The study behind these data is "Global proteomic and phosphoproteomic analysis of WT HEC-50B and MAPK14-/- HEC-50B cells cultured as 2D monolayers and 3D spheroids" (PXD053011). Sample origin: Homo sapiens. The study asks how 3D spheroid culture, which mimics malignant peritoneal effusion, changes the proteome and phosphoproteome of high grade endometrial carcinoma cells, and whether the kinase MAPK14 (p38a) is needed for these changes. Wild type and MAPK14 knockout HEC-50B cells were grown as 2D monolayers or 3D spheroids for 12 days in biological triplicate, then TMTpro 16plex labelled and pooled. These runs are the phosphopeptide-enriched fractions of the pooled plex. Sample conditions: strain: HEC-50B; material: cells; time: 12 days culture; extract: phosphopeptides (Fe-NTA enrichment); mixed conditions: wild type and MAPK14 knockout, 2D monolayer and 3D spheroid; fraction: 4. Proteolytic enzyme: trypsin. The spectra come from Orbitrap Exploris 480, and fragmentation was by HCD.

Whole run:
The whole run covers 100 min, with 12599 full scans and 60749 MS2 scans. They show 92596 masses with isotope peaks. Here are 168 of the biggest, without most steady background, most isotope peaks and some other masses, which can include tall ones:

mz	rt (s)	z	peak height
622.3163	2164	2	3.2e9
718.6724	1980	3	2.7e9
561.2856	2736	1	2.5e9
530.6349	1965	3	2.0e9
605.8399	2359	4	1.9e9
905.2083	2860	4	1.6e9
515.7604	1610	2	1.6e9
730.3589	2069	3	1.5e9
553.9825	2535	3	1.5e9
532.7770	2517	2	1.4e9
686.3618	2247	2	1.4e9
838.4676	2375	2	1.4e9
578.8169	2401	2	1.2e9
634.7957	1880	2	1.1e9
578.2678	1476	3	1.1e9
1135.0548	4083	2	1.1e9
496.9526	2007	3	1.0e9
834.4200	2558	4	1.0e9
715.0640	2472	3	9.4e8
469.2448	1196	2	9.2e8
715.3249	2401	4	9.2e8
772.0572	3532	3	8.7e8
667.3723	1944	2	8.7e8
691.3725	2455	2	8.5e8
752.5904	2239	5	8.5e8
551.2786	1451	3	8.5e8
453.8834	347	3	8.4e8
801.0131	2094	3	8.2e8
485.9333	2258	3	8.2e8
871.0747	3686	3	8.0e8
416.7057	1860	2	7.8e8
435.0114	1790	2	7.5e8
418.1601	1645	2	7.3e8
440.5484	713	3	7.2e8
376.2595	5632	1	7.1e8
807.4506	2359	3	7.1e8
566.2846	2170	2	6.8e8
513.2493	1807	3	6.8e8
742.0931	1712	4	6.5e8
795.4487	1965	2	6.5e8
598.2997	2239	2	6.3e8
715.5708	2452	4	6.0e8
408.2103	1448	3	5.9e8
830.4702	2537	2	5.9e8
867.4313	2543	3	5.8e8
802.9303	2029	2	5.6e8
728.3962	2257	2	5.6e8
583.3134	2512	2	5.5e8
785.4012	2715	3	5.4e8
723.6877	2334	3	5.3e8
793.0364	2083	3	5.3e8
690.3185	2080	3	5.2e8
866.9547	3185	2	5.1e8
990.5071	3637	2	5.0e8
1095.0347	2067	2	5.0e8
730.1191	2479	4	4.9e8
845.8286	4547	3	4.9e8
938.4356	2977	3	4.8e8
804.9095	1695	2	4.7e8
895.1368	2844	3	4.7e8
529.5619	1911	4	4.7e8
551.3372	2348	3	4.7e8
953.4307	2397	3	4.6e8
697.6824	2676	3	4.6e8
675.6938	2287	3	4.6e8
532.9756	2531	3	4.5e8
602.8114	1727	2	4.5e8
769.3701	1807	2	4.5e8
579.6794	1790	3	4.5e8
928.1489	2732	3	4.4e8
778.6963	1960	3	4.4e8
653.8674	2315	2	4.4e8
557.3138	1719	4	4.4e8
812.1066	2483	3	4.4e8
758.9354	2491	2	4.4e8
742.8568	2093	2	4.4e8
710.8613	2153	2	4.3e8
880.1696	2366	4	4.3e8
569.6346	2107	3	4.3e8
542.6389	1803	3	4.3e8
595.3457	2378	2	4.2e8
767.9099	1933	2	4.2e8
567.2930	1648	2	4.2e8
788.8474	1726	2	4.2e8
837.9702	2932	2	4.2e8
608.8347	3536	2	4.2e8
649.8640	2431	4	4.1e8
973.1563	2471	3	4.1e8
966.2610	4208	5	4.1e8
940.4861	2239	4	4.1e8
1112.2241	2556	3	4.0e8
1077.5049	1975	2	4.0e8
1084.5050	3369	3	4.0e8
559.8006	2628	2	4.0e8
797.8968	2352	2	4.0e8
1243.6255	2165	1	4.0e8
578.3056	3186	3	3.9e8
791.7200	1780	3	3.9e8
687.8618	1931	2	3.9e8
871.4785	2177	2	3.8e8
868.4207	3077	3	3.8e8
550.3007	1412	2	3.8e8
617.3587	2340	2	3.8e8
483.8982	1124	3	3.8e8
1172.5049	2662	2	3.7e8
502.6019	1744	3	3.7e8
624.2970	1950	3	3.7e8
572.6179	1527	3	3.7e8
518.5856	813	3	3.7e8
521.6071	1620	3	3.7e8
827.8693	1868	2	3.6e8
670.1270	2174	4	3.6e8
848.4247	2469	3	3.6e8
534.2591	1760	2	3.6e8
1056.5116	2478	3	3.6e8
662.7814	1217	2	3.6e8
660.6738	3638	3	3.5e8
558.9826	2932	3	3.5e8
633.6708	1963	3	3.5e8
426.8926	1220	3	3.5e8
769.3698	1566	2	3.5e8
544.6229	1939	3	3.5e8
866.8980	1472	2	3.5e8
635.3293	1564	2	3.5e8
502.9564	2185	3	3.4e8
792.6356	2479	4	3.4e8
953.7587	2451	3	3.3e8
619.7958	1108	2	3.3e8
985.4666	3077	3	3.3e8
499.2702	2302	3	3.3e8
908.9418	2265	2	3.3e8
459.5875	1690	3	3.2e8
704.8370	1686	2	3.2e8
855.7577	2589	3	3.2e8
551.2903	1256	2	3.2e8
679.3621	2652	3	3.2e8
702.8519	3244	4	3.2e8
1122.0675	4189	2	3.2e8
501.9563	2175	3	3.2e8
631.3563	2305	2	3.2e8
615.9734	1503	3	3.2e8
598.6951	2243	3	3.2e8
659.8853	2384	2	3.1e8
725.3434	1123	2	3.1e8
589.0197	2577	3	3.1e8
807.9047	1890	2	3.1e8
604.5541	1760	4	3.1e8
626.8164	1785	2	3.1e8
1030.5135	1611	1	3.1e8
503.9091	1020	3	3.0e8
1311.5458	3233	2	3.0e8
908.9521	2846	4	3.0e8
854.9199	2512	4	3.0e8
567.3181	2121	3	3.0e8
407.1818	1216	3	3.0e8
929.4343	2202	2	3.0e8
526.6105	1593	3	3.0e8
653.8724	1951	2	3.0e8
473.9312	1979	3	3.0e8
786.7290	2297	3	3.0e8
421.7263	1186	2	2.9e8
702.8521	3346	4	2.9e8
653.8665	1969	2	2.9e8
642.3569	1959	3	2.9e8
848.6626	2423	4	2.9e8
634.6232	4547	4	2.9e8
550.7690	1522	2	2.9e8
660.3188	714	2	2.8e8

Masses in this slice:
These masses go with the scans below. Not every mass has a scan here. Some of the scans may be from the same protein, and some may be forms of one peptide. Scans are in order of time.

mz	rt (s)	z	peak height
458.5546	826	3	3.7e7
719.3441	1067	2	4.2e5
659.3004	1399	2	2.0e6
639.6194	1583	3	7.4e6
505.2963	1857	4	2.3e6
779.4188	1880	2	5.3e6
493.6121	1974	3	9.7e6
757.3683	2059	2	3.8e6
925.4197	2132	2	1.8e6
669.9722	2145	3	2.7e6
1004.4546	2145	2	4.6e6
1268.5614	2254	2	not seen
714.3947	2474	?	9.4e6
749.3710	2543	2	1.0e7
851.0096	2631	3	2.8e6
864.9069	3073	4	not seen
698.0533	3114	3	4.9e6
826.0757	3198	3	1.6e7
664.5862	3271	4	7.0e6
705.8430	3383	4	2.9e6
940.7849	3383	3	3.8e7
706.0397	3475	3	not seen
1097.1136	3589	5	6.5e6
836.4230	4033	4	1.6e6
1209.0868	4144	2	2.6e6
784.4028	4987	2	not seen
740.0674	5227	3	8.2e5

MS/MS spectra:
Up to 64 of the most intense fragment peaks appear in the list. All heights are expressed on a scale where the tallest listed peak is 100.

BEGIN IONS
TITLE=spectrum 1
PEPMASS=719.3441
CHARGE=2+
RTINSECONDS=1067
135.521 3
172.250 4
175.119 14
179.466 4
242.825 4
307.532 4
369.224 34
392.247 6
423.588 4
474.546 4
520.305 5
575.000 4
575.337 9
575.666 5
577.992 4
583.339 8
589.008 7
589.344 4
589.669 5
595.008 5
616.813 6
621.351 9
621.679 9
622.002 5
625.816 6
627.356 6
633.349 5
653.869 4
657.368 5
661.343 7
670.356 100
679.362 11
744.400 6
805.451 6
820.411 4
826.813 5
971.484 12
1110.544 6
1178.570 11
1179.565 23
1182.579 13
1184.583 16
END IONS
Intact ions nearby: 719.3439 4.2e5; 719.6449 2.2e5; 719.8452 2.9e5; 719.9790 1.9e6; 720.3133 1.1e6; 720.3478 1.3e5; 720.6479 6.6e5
Labelled peaks:
m/z 175.119: y1 +R
m/z 369.224: y3 +PP
m/z 392.247: b1 +[TMTpro]-S
m/z 520.305: b3 +GA
m/z 657.368: b4 +H
m/z 744.400: b5 +S
m/z 820.411: y8-H3PO4
m/z 971.484: b8-H3PO4
m/z 670.356: precursor-H3PO4++
Likeliest peptide: [TMTpro]-SGAHSSAS[Phospho]PPR
Confidence: fairly high, 85%
Not ruled out: [TMTpro]-SGAHSS[Phospho]ASPPR [very low, 15%]
Positional isomers that this scan does not fully resolve.
Protein: Negative elongation factor E (NELFE, P18615)

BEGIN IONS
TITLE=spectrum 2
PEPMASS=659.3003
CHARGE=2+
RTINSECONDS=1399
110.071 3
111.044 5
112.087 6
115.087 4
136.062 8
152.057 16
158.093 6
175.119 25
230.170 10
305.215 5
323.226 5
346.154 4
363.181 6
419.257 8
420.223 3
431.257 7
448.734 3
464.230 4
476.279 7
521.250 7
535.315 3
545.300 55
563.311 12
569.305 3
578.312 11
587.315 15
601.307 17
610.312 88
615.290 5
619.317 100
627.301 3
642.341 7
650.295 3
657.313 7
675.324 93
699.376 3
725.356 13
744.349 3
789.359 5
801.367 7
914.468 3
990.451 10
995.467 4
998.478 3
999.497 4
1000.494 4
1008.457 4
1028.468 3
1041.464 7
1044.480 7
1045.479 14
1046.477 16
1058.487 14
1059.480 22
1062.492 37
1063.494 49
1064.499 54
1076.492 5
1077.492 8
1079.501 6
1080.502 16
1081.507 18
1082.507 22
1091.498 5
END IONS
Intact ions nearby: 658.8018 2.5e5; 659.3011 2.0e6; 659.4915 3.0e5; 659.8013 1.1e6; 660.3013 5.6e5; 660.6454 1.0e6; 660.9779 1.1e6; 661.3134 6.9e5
Labelled peaks:
m/z 175.119: y1 +R
m/z 363.181: y3 +GM
m/z 464.230: y4 +T
m/z 521.250: y5 +G
m/z 675.324: y7 +PG
m/z 419.257: b1 +[TMTpro]-N
m/z 476.279: b2 +G
m/z 158.093: y1-NH3
m/z 346.154: y3-NH3
m/z 657.313: y7-H2O
m/z 744.349: y8-H3PO4
m/z 801.367: y9-H3PO4
m/z 545.300: b3-H3PO4
m/z 699.376: b5-H3PO4
m/z 914.468: b8-H3PO4
m/z 610.312: precursor-H3PO4++
m/z 650.295: precursor-H2O++
m/z 112.087: imm(R-NH3)
m/z 305.215: intact tag
Likeliest peptide: [TMTpro]-NGS[Phospho]PGGTGMR
Confidence: high, 99%
Protein: StAR-related lipid transfer protein 13 (STARD13, Q9Y3M8)

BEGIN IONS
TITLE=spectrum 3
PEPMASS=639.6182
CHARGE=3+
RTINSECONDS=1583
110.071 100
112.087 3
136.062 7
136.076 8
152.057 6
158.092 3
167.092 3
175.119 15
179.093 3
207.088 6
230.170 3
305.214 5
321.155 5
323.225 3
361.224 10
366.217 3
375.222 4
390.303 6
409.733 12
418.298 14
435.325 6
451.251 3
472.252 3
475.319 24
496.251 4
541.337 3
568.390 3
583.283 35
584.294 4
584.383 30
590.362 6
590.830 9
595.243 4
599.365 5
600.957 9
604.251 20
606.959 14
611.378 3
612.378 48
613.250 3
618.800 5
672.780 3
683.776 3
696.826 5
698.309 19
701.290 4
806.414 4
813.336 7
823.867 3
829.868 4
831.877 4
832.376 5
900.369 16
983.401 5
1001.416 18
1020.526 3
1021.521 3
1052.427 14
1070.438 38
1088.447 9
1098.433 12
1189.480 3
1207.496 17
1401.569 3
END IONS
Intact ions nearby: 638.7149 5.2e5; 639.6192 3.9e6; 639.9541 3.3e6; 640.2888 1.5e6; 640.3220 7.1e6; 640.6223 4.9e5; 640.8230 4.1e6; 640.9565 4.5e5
Labelled peaks:
m/z 175.119: y1 +R
m/z 496.251: y4 +SAY
m/z 583.283: y5 +S
m/z 698.309: y6 +D
m/z 813.336: y7 +D
m/z 900.369: y8 +S
m/z 1001.416: y9 +T
m/z 418.298: b1 +[TMTpro]-I
m/z 475.319: b2 +G
m/z 612.378: b3 +H
m/z 375.222: b4++ +H
m/z 158.092: y1-NH3
m/z 321.155: y2-NH3
m/z 983.401: y9-H2O
m/z 1070.438: y10-H3PO4
m/z 1207.496: y11-H3PO4
m/z 604.251: y11-H3PO4++
m/z 672.780: y12-H3PO4++
m/z 1401.569: y13-H3PO4
m/z 701.290: y13-H3PO4++
m/z 366.217: b4-H2O++
m/z 409.733: b5-H3PO4++
m/z 618.800: b9-H3PO4++
m/z 390.303: a1
m/z 584.383: a3
m/z 606.959: precursor-H3PO4+++
m/z 110.071: imm(H)
m/z 112.087: imm(R-NH3)
m/z 136.076: imm(Y)
m/z 305.214: intact tag
Likeliest peptide: [TMTpro]-IGHHS[Phospho]TSDDSSAYR
Confidence: high, 98%
Protein: 2-oxoisovalerate dehydrogenase subunit alpha, mitochondrial (BCKDHA, P12694)

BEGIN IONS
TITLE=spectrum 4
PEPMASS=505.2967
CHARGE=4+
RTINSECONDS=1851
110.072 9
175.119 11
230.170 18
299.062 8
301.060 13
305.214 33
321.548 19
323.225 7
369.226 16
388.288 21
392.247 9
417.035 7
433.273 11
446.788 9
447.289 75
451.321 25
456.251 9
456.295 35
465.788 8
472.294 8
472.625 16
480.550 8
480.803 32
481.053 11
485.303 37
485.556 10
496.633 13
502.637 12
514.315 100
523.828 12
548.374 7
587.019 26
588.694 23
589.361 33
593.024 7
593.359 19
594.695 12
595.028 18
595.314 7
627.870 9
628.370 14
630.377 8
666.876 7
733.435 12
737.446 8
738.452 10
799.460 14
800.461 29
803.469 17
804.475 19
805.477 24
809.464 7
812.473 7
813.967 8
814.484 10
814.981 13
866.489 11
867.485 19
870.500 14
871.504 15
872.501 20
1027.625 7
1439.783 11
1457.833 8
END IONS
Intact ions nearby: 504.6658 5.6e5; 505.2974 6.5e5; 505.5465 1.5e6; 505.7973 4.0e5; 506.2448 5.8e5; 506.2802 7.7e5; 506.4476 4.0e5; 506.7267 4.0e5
Labelled peaks:
m/z 451.321: y1 +K[TMTpro]
m/z 465.788: y5++
m/z 1027.625: y6 +P
m/z 514.315: y6++
m/z 813.967: y8++ +K[TMTpro]S[Phospho]
m/z 392.247: b1 +[TMTpro]-S
m/z 447.289: b3-H3PO4++
m/z 480.803: precursor-H3PO4++++
m/z 305.214: intact tag
m/z 481.053: precursor-H3PO4++++ 13C
Likeliest peptide: [TMTpro]-SK[TMTpro]S[Phospho]PPPERK[TMTpro]
Confidence: high, 99%
Protein: DNA helicase MCM9 (MCM9, Q9NXL9)

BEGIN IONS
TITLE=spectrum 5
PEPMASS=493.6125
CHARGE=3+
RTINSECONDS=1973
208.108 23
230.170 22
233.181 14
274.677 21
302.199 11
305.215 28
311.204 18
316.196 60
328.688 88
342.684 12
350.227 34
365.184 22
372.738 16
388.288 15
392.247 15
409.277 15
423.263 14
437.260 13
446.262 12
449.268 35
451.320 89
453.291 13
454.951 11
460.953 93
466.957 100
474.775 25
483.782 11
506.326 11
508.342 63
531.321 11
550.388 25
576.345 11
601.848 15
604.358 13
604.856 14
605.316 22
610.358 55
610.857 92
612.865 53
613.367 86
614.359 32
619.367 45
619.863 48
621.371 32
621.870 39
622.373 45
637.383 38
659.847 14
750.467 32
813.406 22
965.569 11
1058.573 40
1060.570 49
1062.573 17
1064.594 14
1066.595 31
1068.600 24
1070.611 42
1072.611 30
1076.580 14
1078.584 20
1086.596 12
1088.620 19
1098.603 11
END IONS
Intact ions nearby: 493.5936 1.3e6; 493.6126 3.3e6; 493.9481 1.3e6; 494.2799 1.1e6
Labelled peaks:
m/z 451.320: y1 +K[TMTpro]
m/z 508.342: y2 +G
m/z 637.383: y3 +E
m/z 750.467: y4 +L
m/z 392.247: b1 +[TMTpro]-S
m/z 274.677: b2++ +R
m/z 365.184: b3++ +T[Phospho]
m/z 531.321: b2-NH3
m/z 316.196: b3-H3PO4++
m/z 372.738: b4-H3PO4++
m/z 437.260: b5-H3PO4++
m/z 460.953: precursor-H3PO4+++
m/z 305.215: intact tag
Likeliest peptide: [TMTpro]-SRT[Phospho]LEGK[TMTpro]
Confidence: high, 99%
Protein: Negative elongation factor E (NELFE, P18615)

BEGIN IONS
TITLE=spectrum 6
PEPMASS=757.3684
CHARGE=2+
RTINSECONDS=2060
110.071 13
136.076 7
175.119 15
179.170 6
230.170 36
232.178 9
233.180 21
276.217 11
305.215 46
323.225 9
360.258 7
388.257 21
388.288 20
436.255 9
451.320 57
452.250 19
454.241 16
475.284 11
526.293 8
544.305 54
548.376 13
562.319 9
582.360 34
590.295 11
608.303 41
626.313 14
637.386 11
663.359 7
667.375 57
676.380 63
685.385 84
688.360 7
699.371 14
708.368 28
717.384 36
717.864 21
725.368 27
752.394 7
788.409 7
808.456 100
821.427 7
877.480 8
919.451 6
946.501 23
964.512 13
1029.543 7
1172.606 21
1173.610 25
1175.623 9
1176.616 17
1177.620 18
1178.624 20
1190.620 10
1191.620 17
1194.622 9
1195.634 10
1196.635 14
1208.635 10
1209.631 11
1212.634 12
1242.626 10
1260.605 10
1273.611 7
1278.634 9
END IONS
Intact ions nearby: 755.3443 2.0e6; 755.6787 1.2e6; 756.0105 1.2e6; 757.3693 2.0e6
Labelled peaks:
m/z 451.320: y1 +K[TMTpro]
m/z 582.360: y2 +M
m/z 808.456: y4 +PE
m/z 452.250: b1 +[TMTpro]-M[Oxidation]
m/z 877.480: y5-H3PO4
m/z 964.512: y6-H3PO4
m/z 475.284: b2-CH4SO
m/z 608.303: b3-H3PO4
m/z 708.368: precursor-H3PO4++
m/z 725.368: precursor-CH4SO++
m/z 305.215: intact tag
Likeliest peptide: [TMTpro]-M[Oxidation]SS[Phospho]PEMK[TMTpro]
Confidence: fairly high, 90%
Not ruled out: [TMTpro]-M[Oxidation]S[Phospho]SPEMK[TMTpro] [very low, 5%]
Positional isomers that this scan does not fully resolve.
Protein: Host cell factor 1 (HCFC1, P51610)

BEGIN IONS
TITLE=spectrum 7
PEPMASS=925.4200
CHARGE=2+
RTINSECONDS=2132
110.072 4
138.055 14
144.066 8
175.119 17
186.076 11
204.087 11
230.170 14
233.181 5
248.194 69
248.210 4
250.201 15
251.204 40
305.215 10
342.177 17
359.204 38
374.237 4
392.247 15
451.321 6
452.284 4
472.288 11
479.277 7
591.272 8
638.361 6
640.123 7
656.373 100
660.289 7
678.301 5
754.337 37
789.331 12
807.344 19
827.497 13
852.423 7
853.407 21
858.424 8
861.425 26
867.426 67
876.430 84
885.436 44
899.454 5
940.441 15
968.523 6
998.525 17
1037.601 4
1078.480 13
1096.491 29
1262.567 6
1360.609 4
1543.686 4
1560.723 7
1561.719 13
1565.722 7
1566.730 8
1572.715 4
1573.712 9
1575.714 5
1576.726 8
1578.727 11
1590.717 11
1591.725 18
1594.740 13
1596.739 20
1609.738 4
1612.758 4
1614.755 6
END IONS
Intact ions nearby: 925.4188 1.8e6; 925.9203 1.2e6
Labelled peaks:
m/z 175.119: y1 +R
m/z 359.204: y3 +PS
m/z 472.288: y4 +L
m/z 656.373: y6 +PS
m/z 392.247: b1 +[TMTpro]-S
m/z 479.277: b2 +S
m/z 754.337: b4 +C[Carbamidomethyl]D
m/z 853.407: b5 +V
m/z 940.441: b6 +S
m/z 342.177: y3-NH3
m/z 638.361: y6-H2O
m/z 899.454: y9-H3PO4
m/z 998.525: y10-H3PO4
m/z 1360.609: y13-H3PO4
m/z 876.430: precursor-H3PO4++
m/z 305.215: intact tag
Likeliest peptide: [TMTpro]-SSC[Carbamidomethyl]DVSSS[Phospho]PSLPSR
Confidence: fairly high, 90%
Not ruled out: [TMTpro]-SSC[Carbamidomethyl]DVSS[Phospho]SPSLPSR [very low, 10%]
Positional isomers that this scan does not fully resolve.
Protein: GATOR1 complex protein DEPDC5 (DEPDC5, O75140)

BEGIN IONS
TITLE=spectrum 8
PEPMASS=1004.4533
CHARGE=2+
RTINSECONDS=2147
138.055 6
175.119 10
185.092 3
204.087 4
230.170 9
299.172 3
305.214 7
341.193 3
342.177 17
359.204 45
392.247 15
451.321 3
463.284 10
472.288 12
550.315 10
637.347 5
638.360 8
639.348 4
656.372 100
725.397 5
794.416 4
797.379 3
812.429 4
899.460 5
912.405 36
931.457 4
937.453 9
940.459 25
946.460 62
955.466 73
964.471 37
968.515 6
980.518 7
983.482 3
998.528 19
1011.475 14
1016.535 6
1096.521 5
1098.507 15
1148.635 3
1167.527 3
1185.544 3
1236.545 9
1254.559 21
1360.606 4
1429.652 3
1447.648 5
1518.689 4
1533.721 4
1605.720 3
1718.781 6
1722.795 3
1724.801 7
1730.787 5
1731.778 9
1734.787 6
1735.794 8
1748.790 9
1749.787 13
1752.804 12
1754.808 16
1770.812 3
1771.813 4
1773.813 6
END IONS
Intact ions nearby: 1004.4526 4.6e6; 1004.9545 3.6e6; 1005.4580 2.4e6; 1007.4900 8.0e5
Compared with scan 7, the neutral mass is about 158.07 Da heavier. Shared peaks include that scan's b1, y1, y3, y4 and y6. Moved by the same mass: that scan's b2 to 637.347 (b4 here), b4 to 912.405 (b6 here), b5 to 1011.475 (b7 here), b6 to 1098.507 (b8 here).
Labelled peaks:
m/z 175.119: y1 +R
m/z 359.204: y3 +PS
m/z 472.288: y4 +L
m/z 656.372: y6 +PS
m/z 392.247: b1 +[TMTpro]-S
m/z 463.284: b2 +A
m/z 550.315: b3 +S
m/z 637.347: b4 +S
m/z 797.379: b5 +C[Carbamidomethyl]
m/z 912.405: b6 +D
m/z 1011.475: b7 +V
m/z 1098.507: b8 +S
m/z 1185.544: b9 +S
m/z 341.193: y3-H2O
m/z 342.177: y3-NH3
m/z 638.360: y6-H2O
m/z 639.348: y6-NH3
m/z 725.397: y7-H3PO4
m/z 812.429: y8-H3PO4
m/z 899.460: y9-H3PO4
m/z 998.528: y10-H3PO4
m/z 1360.606: y13-H3PO4
m/z 1447.648: y14-H3PO4
m/z 1518.689: y15-H3PO4
m/z 1167.527: b9-H2O
m/z 1254.559: b10-H3PO4
m/z 983.482: a7
m/z 955.466: precursor-H3PO4++
m/z 185.092: PS internal
m/z 305.214: intact tag
Likeliest peptide: [TMTpro]-SASSC[Carbamidomethyl]DVSSS[Phospho]PSLPSR
Confidence: high, 99%
Protein: GATOR1 complex protein DEPDC5 (DEPDC5, O75140)

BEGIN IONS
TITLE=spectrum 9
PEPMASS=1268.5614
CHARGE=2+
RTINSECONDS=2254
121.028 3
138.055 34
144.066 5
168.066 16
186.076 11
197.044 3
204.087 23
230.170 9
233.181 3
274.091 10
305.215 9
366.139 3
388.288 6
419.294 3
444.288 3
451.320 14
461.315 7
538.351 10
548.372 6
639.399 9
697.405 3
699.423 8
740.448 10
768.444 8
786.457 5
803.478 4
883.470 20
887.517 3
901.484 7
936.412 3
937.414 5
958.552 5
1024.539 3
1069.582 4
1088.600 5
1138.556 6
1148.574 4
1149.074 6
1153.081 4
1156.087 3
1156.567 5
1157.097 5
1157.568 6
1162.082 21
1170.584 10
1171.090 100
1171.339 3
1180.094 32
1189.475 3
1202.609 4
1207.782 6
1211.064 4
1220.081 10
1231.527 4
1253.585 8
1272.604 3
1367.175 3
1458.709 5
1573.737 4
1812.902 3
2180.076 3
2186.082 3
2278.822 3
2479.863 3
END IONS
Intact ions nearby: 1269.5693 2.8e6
Labelled peaks:
m/z 451.320: y1 +K[TMTpro]
m/z 538.351: y2 +S
m/z 639.399: y3 +T
m/z 740.448: y4 +T
m/z 887.517: y5 +F
m/z 958.552: y6 +A
m/z 1202.609: y8 +DE
m/z 461.315: b1 +[TMTpro]-R
m/z 699.423: b3 +TH
m/z 1069.582: y7-H2O
m/z 768.444: b4-H3PO4
m/z 883.470: b5-H3PO4
m/z 305.215: intact tag
Likeliest peptide: [TMTpro]-RTHS[Phospho]DAS[Phospho]DDEAFTTSK[TMTpro]
Confidence: fairly high, 95%
Protein: Rho GTPase-activating protein 5 (ARHGAP5, Q13017)

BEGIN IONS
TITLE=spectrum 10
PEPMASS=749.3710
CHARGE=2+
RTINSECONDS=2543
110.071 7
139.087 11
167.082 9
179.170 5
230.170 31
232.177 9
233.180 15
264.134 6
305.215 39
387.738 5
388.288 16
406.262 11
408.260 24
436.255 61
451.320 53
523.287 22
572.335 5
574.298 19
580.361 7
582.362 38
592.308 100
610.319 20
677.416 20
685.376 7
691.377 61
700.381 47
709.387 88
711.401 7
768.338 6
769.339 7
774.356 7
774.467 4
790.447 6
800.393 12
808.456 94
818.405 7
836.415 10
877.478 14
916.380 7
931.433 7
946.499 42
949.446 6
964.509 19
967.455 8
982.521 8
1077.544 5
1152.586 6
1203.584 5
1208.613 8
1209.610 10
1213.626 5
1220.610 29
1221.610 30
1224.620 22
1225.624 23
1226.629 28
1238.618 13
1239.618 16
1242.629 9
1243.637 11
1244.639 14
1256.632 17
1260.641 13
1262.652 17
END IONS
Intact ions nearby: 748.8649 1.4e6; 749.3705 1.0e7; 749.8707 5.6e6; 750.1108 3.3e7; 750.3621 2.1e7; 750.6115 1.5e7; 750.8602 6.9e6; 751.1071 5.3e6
Compared with scan 6, this peptide measures about 15.99 Da lighter. Shared peaks include that scan's y1, y2 and y4. Shifted by that mass: scan 6's b1 to 436.255.
Labelled peaks:
m/z 451.320: y1 +K[TMTpro]
m/z 582.362: y2 +M
m/z 711.401: y3 +E
m/z 808.456: y4 +P
m/z 436.255: b1 +[TMTpro]-M
m/z 523.287: b2 +S
m/z 916.380: b5 +S[Phospho]PE
m/z 790.447: y4-H2O
m/z 877.478: y5-H3PO4
m/z 964.509: y6-H3PO4
m/z 592.308: b3-H3PO4
m/z 818.405: b5-H3PO4
m/z 949.446: b6-H3PO4
m/z 408.260: a1
m/z 700.381: precursor-H3PO4++
m/z 305.215: intact tag
Likeliest peptide: [TMTpro]-MSS[Phospho]PEMK[TMTpro]
Confidence: high, 99%
Protein: Host cell factor 1 (HCFC1, P51610)

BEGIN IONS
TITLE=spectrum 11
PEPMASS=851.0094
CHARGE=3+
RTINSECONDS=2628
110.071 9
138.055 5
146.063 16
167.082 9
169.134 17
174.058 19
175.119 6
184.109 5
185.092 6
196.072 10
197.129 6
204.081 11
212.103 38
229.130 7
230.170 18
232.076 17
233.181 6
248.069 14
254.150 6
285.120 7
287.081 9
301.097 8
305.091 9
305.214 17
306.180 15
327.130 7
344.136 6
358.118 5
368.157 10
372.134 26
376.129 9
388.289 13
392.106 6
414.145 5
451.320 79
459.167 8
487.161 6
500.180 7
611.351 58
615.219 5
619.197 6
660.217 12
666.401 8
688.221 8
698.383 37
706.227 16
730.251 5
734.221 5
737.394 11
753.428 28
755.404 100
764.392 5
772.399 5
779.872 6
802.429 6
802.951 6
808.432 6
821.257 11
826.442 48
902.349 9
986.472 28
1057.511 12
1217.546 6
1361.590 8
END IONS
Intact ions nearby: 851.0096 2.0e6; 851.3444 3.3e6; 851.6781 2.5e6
Labelled peaks:
m/z 451.320: y1 +K[TMTpro]
m/z 611.351: y2 +C[Carbamidomethyl]
m/z 306.180: y2++
m/z 698.383: y3 +S
m/z 755.404: y4 +G
m/z 826.442: y5 +A
m/z 986.472: y6 +C[Carbamidomethyl]
m/z 1057.511: y7 +A
m/z 1217.546: y8 +C[Carbamidomethyl]
m/z 1361.590: y10 +GS
m/z 174.058: b1 +[Acetyl]-M
m/z 500.180: b4 +DPN
m/z 660.217: b5 +C[Carbamidomethyl]
m/z 737.394: y4-H2O
m/z 808.432: y5-H2O
m/z 146.063: a1
m/z 167.082: SP-H2O internal
m/z 169.134: PV-CO internal
m/z 184.109: PN-CO internal
m/z 185.092: SP internal
m/z 197.129: PV internal
m/z 204.081: C[Carbamidomethyl]A-CO internal
m/z 212.103: PN internal
m/z 232.076: C[Carbamidomethyl]A internal
m/z 248.069: C[Carbamidomethyl]S internal
m/z 254.150: PVG internal
m/z 287.081: GSC[Carbamidomethyl]-H2O internal
m/z 305.091: GSC[Carbamidomethyl] internal
m/z 327.130: DPN internal
m/z 372.134: PNC[Carbamidomethyl] internal
m/z 376.129: GSC[Carbamidomethyl]A internal
m/z 392.106: C[Carbamidomethyl]AC[Carbamidomethyl] internal
m/z 459.167: PNC[Carbamidomethyl]S internal
m/z 487.161: DPNC[Carbamidomethyl] internal
m/z 619.197: PNC[Carbamidomethyl]SC[Carbamidomethyl] internal
m/z 706.227: PNC[Carbamidomethyl]SC[Carbamidomethyl]S internal
m/z 305.214: intact tag
Likeliest peptide: [Acetyl]-MDPNC[Carbamidomethyl]SC[Carbamidomethyl]SPVGSC[Carbamidomethyl]AC[Carbamidomethyl]AGSC[Carbamidomethyl]K[TMTpro]
Confidence: high, 99%
Protein: Metallothionein-1X (MT1X, P80297)

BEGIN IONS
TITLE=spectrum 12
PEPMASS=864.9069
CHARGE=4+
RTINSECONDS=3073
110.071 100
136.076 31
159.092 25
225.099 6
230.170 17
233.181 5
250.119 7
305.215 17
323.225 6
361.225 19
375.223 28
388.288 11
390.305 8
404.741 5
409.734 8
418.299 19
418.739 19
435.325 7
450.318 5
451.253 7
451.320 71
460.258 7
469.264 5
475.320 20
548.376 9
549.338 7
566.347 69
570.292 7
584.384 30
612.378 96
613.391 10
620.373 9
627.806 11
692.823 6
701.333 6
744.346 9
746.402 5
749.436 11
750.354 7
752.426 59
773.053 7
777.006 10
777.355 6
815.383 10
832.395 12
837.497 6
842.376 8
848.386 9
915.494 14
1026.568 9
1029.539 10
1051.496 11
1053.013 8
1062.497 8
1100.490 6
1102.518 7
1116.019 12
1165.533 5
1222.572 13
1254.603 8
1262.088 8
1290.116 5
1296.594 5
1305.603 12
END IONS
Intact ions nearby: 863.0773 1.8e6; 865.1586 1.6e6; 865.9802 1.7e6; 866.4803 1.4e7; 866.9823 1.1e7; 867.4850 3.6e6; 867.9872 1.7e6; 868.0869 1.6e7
Against scan 3, this peptide measures about 1539.77 Da heavier. Shared peaks include scan 3's b1, b2, b3 and b4++.
Labelled peaks:
m/z 451.320: y1 +K[TMTpro]
m/z 566.347: y2 +D
m/z 752.426: y3 +W
m/z 915.494: y4 +Y
m/z 1029.539: y5 +N
m/z 418.299: b1 +[TMTpro]-I
m/z 475.320: b2 +G
m/z 612.378: b3 +H
m/z 749.436: b4 +H
m/z 375.223: b4++
m/z 418.739: b5++ +S
m/z 469.264: b6++ +T
m/z 570.292: b8++ +SD
m/z 1254.603: b9 +D
m/z 627.806: b9++
m/z 750.354: b12++ +SSA
m/z 1100.490: b17++
m/z 777.006: b18+++ +E
m/z 1053.013: y15-H3PO4++
m/z 1262.088: y19-H3PO4++
m/z 1305.603: y20-H3PO4++
m/z 409.734: b5-H2O++
m/z 460.258: b6-H2O++
m/z 1051.496: b17-H3PO4++
m/z 1116.019: b18-H3PO4++
m/z 1222.572: b20-H3PO4++
m/z 390.305: a1
m/z 584.384: a3
m/z 225.099: HS internal
m/z 110.071: imm(H)
m/z 136.076: imm(Y)
m/z 159.092: imm(W)
m/z 305.215: intact tag
Likeliest peptide: [TMTpro]-IGHHSTSDDSSAYRS[Phospho]VDEVNYWDK[TMTpro]
Confidence: medium, 75%
Not ruled out: [TMTpro]-IGHHSTSDDSS[Phospho]AYRSVDEVNYWDK[TMTpro] [very low, 15%]; [TMTpro]-IGHHSTSDDS[Phospho]SAYRSVDEVNYWDK[TMTpro] [very low, 10%]
Positional isomers that this scan does not fully resolve.
Protein: 2-oxoisovalerate dehydrogenase subunit alpha, mitochondrial (BCKDHA, P12694)

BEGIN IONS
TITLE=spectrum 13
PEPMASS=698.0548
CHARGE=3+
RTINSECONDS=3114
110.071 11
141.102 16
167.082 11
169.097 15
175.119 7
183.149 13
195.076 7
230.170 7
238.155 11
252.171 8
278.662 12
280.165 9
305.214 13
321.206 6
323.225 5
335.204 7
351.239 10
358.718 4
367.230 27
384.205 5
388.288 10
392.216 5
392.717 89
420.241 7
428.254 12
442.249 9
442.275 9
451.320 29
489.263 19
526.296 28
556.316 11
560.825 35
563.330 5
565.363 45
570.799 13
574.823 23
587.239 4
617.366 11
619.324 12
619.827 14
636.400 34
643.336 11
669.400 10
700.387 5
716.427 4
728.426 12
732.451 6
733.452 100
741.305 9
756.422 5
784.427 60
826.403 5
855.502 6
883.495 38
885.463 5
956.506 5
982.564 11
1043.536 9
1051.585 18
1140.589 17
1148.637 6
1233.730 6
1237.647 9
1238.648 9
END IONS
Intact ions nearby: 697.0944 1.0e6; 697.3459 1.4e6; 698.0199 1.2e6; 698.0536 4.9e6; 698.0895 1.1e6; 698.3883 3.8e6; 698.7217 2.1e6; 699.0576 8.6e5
Labelled peaks:
m/z 451.320: y1 +K[TMTpro]
m/z 565.363: y2 +N
m/z 636.400: y3 +A
m/z 733.452: y4 +P
m/z 367.230: y4++
m/z 442.275: b1 +[TMTpro]-H
m/z 556.316: b2 +N
m/z 278.662: b2++
m/z 669.400: b3 +L
m/z 335.204: b3++
m/z 784.427: b4 +D
m/z 392.717: b4++
m/z 883.495: b5 +V
m/z 442.249: b5++
m/z 982.564: b6 +V
m/z 716.427: y4-NH3
m/z 358.718: y4-NH3++
m/z 384.205: b4-NH3++
m/z 1051.585: b7-H3PO4
m/z 526.296: b7-H3PO4++
m/z 1148.637: b8-H3PO4
m/z 574.823: b8-H3PO4++
m/z 855.502: a5
m/z 141.102: PA-CO internal
m/z 169.097: PA internal
m/z 110.071: imm(H)
m/z 305.214: intact tag
Likeliest peptide: [TMTpro]-HNLDVVS[Phospho]PIPANK[TMTpro]
Confidence: high, 99%
Protein: Rho GTPase-activating protein 5 (ARHGAP5, Q13017)

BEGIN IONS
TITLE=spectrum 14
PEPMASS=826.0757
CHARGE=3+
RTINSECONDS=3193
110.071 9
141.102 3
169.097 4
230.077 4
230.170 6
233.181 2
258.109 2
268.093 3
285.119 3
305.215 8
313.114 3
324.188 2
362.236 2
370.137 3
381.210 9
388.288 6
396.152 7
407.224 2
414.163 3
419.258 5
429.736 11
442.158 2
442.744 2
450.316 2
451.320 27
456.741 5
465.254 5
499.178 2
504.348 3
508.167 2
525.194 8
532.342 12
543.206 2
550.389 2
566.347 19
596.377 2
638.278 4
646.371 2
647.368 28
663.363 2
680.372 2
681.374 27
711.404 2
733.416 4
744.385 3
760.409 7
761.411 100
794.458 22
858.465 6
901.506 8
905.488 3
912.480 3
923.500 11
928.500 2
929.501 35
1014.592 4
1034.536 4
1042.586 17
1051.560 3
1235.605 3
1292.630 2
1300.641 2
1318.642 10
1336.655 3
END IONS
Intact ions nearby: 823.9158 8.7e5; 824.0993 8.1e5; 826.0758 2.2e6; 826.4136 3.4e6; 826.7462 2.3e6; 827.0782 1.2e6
Labelled peaks:
m/z 451.320: y1 +K[TMTpro]
m/z 566.347: y2 +D
m/z 681.374: y3 +D
m/z 794.458: y4 +L
m/z 923.500: y5 +E
m/z 1051.560: y6 +Q
m/z 362.236: b1 +[TMTpro]-G
m/z 419.258: b2 +G
m/z 532.342: b3 +I
m/z 647.368: b4 +D
m/z 761.411: b5 +N
m/z 858.465: b6 +P
m/z 929.501: b7 +A
m/z 1042.586: b8 +I
m/z 663.363: y3-H2O
m/z 905.488: y5-H2O
m/z 1034.536: y6-NH3
m/z 1235.605: y8-H3PO4
m/z 1336.655: y9-H3PO4
m/z 744.385: b5-NH3
m/z 912.480: b7-NH3
m/z 1292.630: b10-H2O
m/z 504.348: a3
m/z 733.416: a5
m/z 901.506: a7
m/z 1014.592: a8
m/z 141.102: PA-CO internal
m/z 169.097: PA internal
m/z 230.077: DN internal
m/z 258.109: QE internal
m/z 305.215: intact tag
Likeliest peptide: [TMTpro]-GGIDNPAITS[Phospho]DQELDDK[TMTpro]
Confidence: medium, 70%
Not ruled out: [TMTpro]-GGIDNPAIT[Phospho]SDQELDDK[TMTpro] [very low, 25%]
Positional isomers that this scan does not fully resolve.
Protein: Rho GTPase-activating protein 5 (ARHGAP5, Q13017)

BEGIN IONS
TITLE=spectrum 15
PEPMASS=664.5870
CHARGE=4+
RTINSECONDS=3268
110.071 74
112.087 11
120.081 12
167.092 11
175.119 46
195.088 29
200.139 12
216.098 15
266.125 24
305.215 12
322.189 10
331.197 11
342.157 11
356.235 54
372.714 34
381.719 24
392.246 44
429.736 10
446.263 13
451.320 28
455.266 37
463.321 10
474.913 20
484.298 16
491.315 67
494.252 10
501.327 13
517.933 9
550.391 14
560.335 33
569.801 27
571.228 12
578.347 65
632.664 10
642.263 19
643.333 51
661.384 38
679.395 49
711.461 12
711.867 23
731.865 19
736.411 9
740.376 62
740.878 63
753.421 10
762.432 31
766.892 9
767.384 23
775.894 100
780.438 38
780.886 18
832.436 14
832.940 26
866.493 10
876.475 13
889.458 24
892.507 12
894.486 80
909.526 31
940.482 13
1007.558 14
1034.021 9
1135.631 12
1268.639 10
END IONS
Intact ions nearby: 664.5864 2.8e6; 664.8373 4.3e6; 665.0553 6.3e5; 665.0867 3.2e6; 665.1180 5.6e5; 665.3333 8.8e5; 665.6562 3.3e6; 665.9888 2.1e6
Labelled peaks:
m/z 175.119: y1 +R
m/z 501.327: y4 +GLR
m/z 711.461: y6 +PL
m/z 356.235: y6++
m/z 392.246: b1 +[TMTpro]-S
m/z 491.315: b2 +V
m/z 578.347: b3 +S
m/z 679.395: b4 +T
m/z 780.438: b5 +T
m/z 894.486: b6 +N
m/z 1135.631: b9 +IAG
m/z 484.298: y4-NH3
m/z 909.526: y8-H3PO4
m/z 455.266: y8-H3PO4++
m/z 569.801: y10-H3PO4++
m/z 643.333: y11-H3PO4++
m/z 711.867: y12-H3PO4++
m/z 740.376: y13-H3PO4++
m/z 775.894: y14-H3PO4++
m/z 832.436: y15-H3PO4++
m/z 889.458: y16-H3PO4++
m/z 1034.021: y19-H3PO4++
m/z 560.335: b3-H2O
m/z 661.384: b4-H2O
m/z 762.432: b5-H2O
m/z 876.475: b6-H2O
m/z 463.321: a2
m/z 866.493: a6
m/z 167.092: GH-CO internal
m/z 195.088: GH internal
m/z 216.098: TN internal
m/z 266.125: AGH internal
m/z 342.157: GHF internal
m/z 110.071: imm(H)
m/z 112.087: imm(R-NH3)
m/z 120.081: imm(F)
m/z 305.215: intact tag
m/z 740.878: y13-H3PO4++ 13C
m/z 832.940: y15-H3PO4++ 13C
Likeliest peptide: [TMTpro]-SVSTTNIAGHFNDES[Phospho]PLGLRR
Confidence: high, 99%
Protein: Rho guanine nucleotide exchange factor 2 (ARHGEF2, Q92974)

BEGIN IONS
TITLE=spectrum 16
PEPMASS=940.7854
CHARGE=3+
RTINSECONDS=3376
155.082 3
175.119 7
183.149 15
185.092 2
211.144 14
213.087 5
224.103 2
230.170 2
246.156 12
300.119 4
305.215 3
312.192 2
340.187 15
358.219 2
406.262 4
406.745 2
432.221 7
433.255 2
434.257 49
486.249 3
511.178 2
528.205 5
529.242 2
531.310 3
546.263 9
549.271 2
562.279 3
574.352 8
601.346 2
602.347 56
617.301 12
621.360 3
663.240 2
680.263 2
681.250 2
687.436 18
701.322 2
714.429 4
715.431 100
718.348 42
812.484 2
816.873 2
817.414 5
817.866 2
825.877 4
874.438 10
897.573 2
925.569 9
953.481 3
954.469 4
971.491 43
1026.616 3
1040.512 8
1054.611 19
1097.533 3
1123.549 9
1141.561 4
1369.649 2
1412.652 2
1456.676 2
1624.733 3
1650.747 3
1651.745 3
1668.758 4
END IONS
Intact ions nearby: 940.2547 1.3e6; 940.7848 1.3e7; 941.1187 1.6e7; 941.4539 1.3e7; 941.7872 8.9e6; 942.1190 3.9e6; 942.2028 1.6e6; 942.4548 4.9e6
Labelled peaks:
m/z 175.119: y1 +R
m/z 246.156: y2 +A
m/z 432.221: y4 +GE
m/z 546.263: y5 +N
m/z 617.301: y6 +A
m/z 718.348: y7 +T
m/z 817.414: y8 +V
m/z 874.438: y9 +G
m/z 971.491: y10 +P
m/z 486.249: y10++
m/z 434.257: b1 +[TMTpro]-E
m/z 531.310: b2 +P
m/z 602.347: b3 +A
m/z 715.431: b4 +L
m/z 812.484: b5 +P
m/z 925.569: b6 +L
m/z 1054.611: b7 +E
m/z 529.242: y5-NH3
m/z 701.322: y7-NH3
m/z 953.481: y10-H2O
m/z 954.469: y10-NH3
m/z 1040.512: y11-H3PO4
m/z 1141.561: y12-H3PO4
m/z 1369.649: y15-H3PO4
m/z 1456.676: y16-H3PO4
m/z 1668.758: y18-H3PO4
m/z 406.262: a1
m/z 574.352: a3
m/z 687.436: a4
m/z 897.573: a6
m/z 1026.616: a7
m/z 155.082: PG internal
m/z 183.149: LP-CO internal
m/z 185.092: PD-CO internal
m/z 211.144: LP internal
m/z 213.087: PD internal
m/z 300.119: PDS internal
m/z 340.187: PLE internal
m/z 528.205: PDSGGN internal
m/z 621.360: PALPLE internal
m/z 305.215: intact tag
Likeliest peptide: [TMTpro]-EPALPLEPDSGGNTS[Phospho]PGVTANGEAR
Confidence: fairly high, 95%
Protein: Rho guanine nucleotide exchange factor 2 (ARHGEF2, Q92974)

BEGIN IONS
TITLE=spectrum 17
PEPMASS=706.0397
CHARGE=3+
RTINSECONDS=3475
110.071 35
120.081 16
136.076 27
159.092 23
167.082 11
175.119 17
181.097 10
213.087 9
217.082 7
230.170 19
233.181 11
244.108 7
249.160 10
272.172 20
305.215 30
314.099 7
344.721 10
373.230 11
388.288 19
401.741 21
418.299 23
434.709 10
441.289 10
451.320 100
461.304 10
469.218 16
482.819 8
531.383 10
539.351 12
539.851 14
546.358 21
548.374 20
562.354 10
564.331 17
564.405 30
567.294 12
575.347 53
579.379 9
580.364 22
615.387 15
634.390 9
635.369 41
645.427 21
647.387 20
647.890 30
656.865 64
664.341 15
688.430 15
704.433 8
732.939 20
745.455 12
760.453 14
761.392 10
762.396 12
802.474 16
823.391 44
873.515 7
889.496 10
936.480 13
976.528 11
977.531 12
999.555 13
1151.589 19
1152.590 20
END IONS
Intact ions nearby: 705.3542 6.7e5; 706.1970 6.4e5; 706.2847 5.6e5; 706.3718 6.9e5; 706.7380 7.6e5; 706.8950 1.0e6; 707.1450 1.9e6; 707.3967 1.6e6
Labelled peaks:
m/z 451.320: y1 +K[TMTpro]
m/z 580.364: y2 +E
m/z 823.391: y3 +Y[Phospho]
m/z 936.480: y4 +I
m/z 461.304: b2 +[TMTpro]-GV
m/z 575.347: b3 +N
m/z 688.430: b4 +I
m/z 745.455: b5 +G
m/z 802.474: b6 +G
m/z 873.515: b7 +A
m/z 562.354: y2-H2O
m/z 999.555: b9-H2O
m/z 136.076: imm(Y)
m/z 305.215: intact tag
Likeliest peptide: [TMTpro]-GVNIGGAGSYIY[Phospho]EK[TMTpro]
Confidence: high, 99%
Protein: Cysteine-rich protein 2 (CRIP2, P52943)

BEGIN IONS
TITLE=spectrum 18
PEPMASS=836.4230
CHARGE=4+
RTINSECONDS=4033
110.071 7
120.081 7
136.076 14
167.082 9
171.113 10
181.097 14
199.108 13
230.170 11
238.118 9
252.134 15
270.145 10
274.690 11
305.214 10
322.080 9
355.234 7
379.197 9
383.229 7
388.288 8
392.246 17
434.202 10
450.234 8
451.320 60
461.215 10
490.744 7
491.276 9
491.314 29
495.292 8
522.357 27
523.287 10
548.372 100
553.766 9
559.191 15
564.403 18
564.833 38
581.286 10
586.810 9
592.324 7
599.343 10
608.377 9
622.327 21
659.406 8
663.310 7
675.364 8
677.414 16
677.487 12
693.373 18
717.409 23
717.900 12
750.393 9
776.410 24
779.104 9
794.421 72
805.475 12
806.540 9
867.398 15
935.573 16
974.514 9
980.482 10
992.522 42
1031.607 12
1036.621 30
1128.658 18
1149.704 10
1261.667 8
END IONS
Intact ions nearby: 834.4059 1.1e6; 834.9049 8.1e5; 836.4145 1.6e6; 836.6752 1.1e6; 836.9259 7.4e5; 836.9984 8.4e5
Labelled peaks:
m/z 451.320: y1 +K[TMTpro]
m/z 548.372: y2 +P
m/z 274.690: y2++
m/z 677.414: y3 +E
m/z 1031.607: y7
m/z 1128.658: y8 +P
m/z 564.833: y8++
m/z 491.276: b2 +[TMTpro]-AD
m/z 592.324: b3 +T
m/z 693.373: b4 +T
m/z 794.421: b5 +T
m/z 992.522: b7 +PT
m/z 659.406: y3-H2O
m/z 599.343: y9-H3PO4++
m/z 675.364: b4-H2O
m/z 776.410: b5-H2O
m/z 974.514: b7-H2O
m/z 171.113: TP-CO internal
m/z 181.097: TP-H2O internal
m/z 199.108: TP internal
m/z 252.134: PPG internal
m/z 305.214: intact tag
Likeliest peptide: [TMTpro]-ADTTTPTPT[Phospho]AILAPGSPAS[Phospho]PPGSLEPK[TMTpro]
Confidence: very low, 35%
Not ruled out: [TMTpro]-ADTTTPTPT[Phospho]AILAPGS[Phospho]PASPPGSLEPK[TMTpro] [very low, 25%]; [TMTpro]-ADTTTPTPTAILAPGS[Phospho]PAS[Phospho]PPGSLEPK[TMTpro] [very low, 20%]
Positional isomers that this scan does not fully resolve.
Protein: Bromodomain-containing protein 2 (BRD2, P25440), if the peptide is right

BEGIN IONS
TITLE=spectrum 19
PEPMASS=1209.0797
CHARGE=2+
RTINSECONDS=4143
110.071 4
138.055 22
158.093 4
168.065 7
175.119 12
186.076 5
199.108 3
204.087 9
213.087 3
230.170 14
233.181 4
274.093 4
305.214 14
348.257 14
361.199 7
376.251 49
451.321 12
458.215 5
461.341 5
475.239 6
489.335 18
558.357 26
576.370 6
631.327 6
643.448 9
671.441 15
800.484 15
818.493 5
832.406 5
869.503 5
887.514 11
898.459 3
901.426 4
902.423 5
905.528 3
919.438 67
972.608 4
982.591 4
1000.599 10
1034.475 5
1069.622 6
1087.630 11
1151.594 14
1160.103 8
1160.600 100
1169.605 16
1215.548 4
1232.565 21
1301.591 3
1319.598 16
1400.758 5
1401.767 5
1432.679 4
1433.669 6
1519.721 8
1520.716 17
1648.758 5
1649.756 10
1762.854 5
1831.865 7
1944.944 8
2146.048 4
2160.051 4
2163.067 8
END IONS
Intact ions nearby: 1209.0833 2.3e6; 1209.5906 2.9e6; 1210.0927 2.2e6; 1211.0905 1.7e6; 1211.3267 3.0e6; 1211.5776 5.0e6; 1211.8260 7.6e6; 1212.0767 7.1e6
Labelled peaks:
m/z 175.119: y1 +R
m/z 361.199: y2 +W
m/z 475.239: y3 +N
m/z 631.327: y5 +GV
m/z 832.406: y7 +SN
m/z 919.438: y8 +S
m/z 1232.565: y11 +PTD
m/z 1319.598: y12 +S
m/z 1432.679: y13 +L
m/z 1519.721: y14 +S
m/z 1648.758: y15 +E
m/z 376.251: b1 +[TMTpro]-A
m/z 489.335: b2 +L
m/z 898.459: b5 +S[Phospho]IE
m/z 158.093: y1-NH3
m/z 458.215: y3-NH3
m/z 901.426: y8-H2O
m/z 1215.548: y11-NH3
m/z 1301.591: y12-H2O
m/z 558.357: b3-H3PO4
m/z 671.441: b4-H3PO4
m/z 800.484: b5-H3PO4
m/z 887.514: b6-H3PO4
m/z 1000.599: b7-H3PO4
m/z 1087.630: b8-H3PO4
m/z 1400.758: b11-H3PO4
m/z 348.257: a1
m/z 461.341: a2
m/z 1160.103: precursor-H3PO4++
m/z 199.108: PT internal
m/z 305.214: intact tag
m/z 1401.767: b11-H3PO4 13C
Likeliest peptide: [TMTpro]-ALS[Phospho]IESLSPTDSSNGVNWR
Confidence: fairly high, 90%
Protein: StAR-related lipid transfer protein 13 (STARD13, Q9Y3M8)

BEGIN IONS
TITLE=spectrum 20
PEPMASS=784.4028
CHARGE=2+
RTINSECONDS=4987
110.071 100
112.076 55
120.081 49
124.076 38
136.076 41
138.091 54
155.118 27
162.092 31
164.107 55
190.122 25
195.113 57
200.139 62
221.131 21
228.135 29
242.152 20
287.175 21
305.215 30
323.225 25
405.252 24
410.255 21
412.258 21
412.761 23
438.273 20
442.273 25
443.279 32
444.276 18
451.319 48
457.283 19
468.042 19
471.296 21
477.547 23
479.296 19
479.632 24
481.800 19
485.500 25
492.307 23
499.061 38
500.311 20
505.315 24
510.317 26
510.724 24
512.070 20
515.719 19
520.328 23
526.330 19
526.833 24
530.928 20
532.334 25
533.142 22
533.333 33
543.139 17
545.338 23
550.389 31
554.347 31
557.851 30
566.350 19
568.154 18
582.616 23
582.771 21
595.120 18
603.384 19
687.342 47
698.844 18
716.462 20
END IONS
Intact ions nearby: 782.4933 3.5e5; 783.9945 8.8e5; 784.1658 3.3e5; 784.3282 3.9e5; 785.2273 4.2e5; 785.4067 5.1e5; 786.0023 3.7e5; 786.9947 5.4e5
Labelled peaks: none
Likeliest peptide: unassigned

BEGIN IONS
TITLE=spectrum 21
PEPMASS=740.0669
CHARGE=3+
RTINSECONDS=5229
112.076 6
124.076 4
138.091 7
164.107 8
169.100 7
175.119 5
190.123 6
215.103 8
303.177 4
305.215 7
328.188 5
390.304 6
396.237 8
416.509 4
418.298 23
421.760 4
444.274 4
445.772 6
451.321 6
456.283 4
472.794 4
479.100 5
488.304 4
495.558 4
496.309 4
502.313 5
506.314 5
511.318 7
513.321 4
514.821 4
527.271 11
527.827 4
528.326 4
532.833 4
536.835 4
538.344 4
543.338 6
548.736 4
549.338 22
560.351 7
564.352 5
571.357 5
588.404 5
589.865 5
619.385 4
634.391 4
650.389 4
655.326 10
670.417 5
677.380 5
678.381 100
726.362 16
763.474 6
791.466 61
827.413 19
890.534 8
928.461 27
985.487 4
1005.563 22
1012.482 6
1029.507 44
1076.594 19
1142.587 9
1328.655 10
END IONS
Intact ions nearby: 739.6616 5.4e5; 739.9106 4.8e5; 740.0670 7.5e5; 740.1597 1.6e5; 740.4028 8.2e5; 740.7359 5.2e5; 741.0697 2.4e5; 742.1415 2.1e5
Labelled peaks:
m/z 175.119: y1 +R
m/z 303.177: y2 +Q
m/z 527.271: y4 +SH
m/z 655.326: y5 +Q
m/z 726.362: y6 +A
m/z 827.413: y7 +T
m/z 928.461: y8 +T
m/z 1029.507: y9 +T
m/z 1142.587: y10 +I
m/z 1328.655: y12 +DA
m/z 418.298: b1 +[TMTpro]-I
m/z 549.338: b2 +M
m/z 678.381: b3 +E
m/z 791.466: b4 +I
m/z 890.534: b5 +V
m/z 1005.563: b6 +D
m/z 1076.594: b7 +A
m/z 1012.482: y9-NH3
m/z 390.304: a1
m/z 650.389: a3
m/z 763.474: a4
m/z 215.103: VD internal
m/z 328.188: IVD internal
m/z 305.215: intact tag
Likeliest peptide: [TMTpro]-IMEIVDAITTTAQSHQR
Confidence: high, 99%
Protein: ATP-dependent 6-phosphofructokinase, muscle type (PFKM, P08237)

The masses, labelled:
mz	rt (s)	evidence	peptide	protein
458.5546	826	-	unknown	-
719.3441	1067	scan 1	[TMTpro]-SGAHSSAS[Phospho]PPR (site uncertain)	NELFE
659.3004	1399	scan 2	[TMTpro]-NGS[Phospho]PGGTGMR	STARD13
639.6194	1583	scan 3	[TMTpro]-IGHHS[Phospho]TSDDSSAYR	BCKDHA
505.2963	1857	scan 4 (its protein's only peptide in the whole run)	[TMTpro]-SK[TMTpro]S[Phospho]PPPERK[TMTpro]	MCM9 (rests on one peptide)
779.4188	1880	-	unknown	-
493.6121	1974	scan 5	[TMTpro]-SRT[Phospho]LEGK[TMTpro]	NELFE
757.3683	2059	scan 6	[TMTpro]-M[Oxidation]SS[Phospho]PEMK[TMTpro] (site uncertain)	HCFC1
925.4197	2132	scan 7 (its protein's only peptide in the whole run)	[TMTpro]-SSC[Carbamidomethyl]DVSSS[Phospho]PSLPSR (site uncertain)	DEPDC5 (rests on one peptide)
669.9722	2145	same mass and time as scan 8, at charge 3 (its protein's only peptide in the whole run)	[TMTpro]-SASSC[Carbamidomethyl]DVSSS[Phospho]PSLPSR	DEPDC5 (rests on one peptide)
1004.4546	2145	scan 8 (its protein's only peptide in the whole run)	[TMTpro]-SASSC[Carbamidomethyl]DVSSS[Phospho]PSLPSR	DEPDC5 (rests on one peptide)
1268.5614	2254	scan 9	[TMTpro]-RTHS[Phospho]DAS[Phospho]DDEAFTTSK[TMTpro]	ARHGAP5
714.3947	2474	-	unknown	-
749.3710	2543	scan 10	[TMTpro]-MSS[Phospho]PEMK[TMTpro]	HCFC1
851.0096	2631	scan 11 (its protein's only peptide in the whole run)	[Acetyl]-MDPNC[Carbamidomethyl]SC[Carbamidomethyl]SPVGSC[Carbamidomethyl]AC[Carbamidomethyl]AGSC[Carbamidomethyl]K[TMTpro]	MT1X (rests on one peptide)
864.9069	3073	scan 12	[TMTpro]-IGHHSTSDDSSAYRS[Phospho]VDEVNYWDK[TMTpro] (site uncertain)	BCKDHA
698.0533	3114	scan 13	[TMTpro]-HNLDVVS[Phospho]PIPANK[TMTpro]	ARHGAP5
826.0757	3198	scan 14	[TMTpro]-GGIDNPAITS[Phospho]DQELDDK[TMTpro] (site uncertain)	ARHGAP5
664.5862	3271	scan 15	[TMTpro]-SVSTTNIAGHFNDES[Phospho]PLGLRR	ARHGEF2
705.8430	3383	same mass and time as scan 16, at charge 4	[TMTpro]-EPALPLEPDSGGNTS[Phospho]PGVTANGEAR	ARHGEF2
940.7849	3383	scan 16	[TMTpro]-EPALPLEPDSGGNTS[Phospho]PGVTANGEAR	ARHGEF2
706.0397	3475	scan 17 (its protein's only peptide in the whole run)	[TMTpro]-GVNIGGAGSYIY[Phospho]EK[TMTpro]	CRIP2 (rests on one peptide)
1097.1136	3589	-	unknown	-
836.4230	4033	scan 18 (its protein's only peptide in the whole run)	[TMTpro]-ADTTTPTPT[Phospho]AILAPGSPAS[Phospho]PPGSLEPK[TMTpro] (only a guess)	BRD2, if the peptide is right (rests on one peptide)
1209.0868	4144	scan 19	[TMTpro]-ALS[Phospho]IESLSPTDSSNGVNWR	STARD13
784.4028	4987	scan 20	unknown	-
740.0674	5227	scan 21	[TMTpro]-IMEIVDAITTTAQSHQR	PFKM

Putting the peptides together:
- Scans 1 and 5: 2 peptides of Negative elongation factor E (NELFE, P18615). These scans cover residues 89-95 and 174-184 of its 380 residues.
- Scans 2 and 19: 2 peptides of StAR-related lipid transfer protein 13 (STARD13, Q9Y3M8). These scans cover residues 169-178 and 409-427 of its 1113 residues.
- Scans 3 and 12: 2 peptides of 2-oxoisovalerate dehydrogenase subunit alpha, mitochondrial (BCKDHA, P12694). These scans cover residues 333-356 of its 445 residues.
- Scans 7 and 8: 2 peptides of GATOR1 complex protein DEPDC5 (DEPDC5, O75140). These scans cover residues 494-509 of its 1603 residues.
- Scans 9, 13 and 14: 3 peptides of Rho GTPase-activating protein 5 (ARHGAP5, Q13017). These scans cover residues 759-771, 1170-1185 and 1209-1225 of its 1502 residues.
- Scans 15 and 16: 2 peptides of Rho guanine nucleotide exchange factor 2 (ARHGEF2, Q92974). These scans cover residues 149-169 and 682-706 of its 986 residues.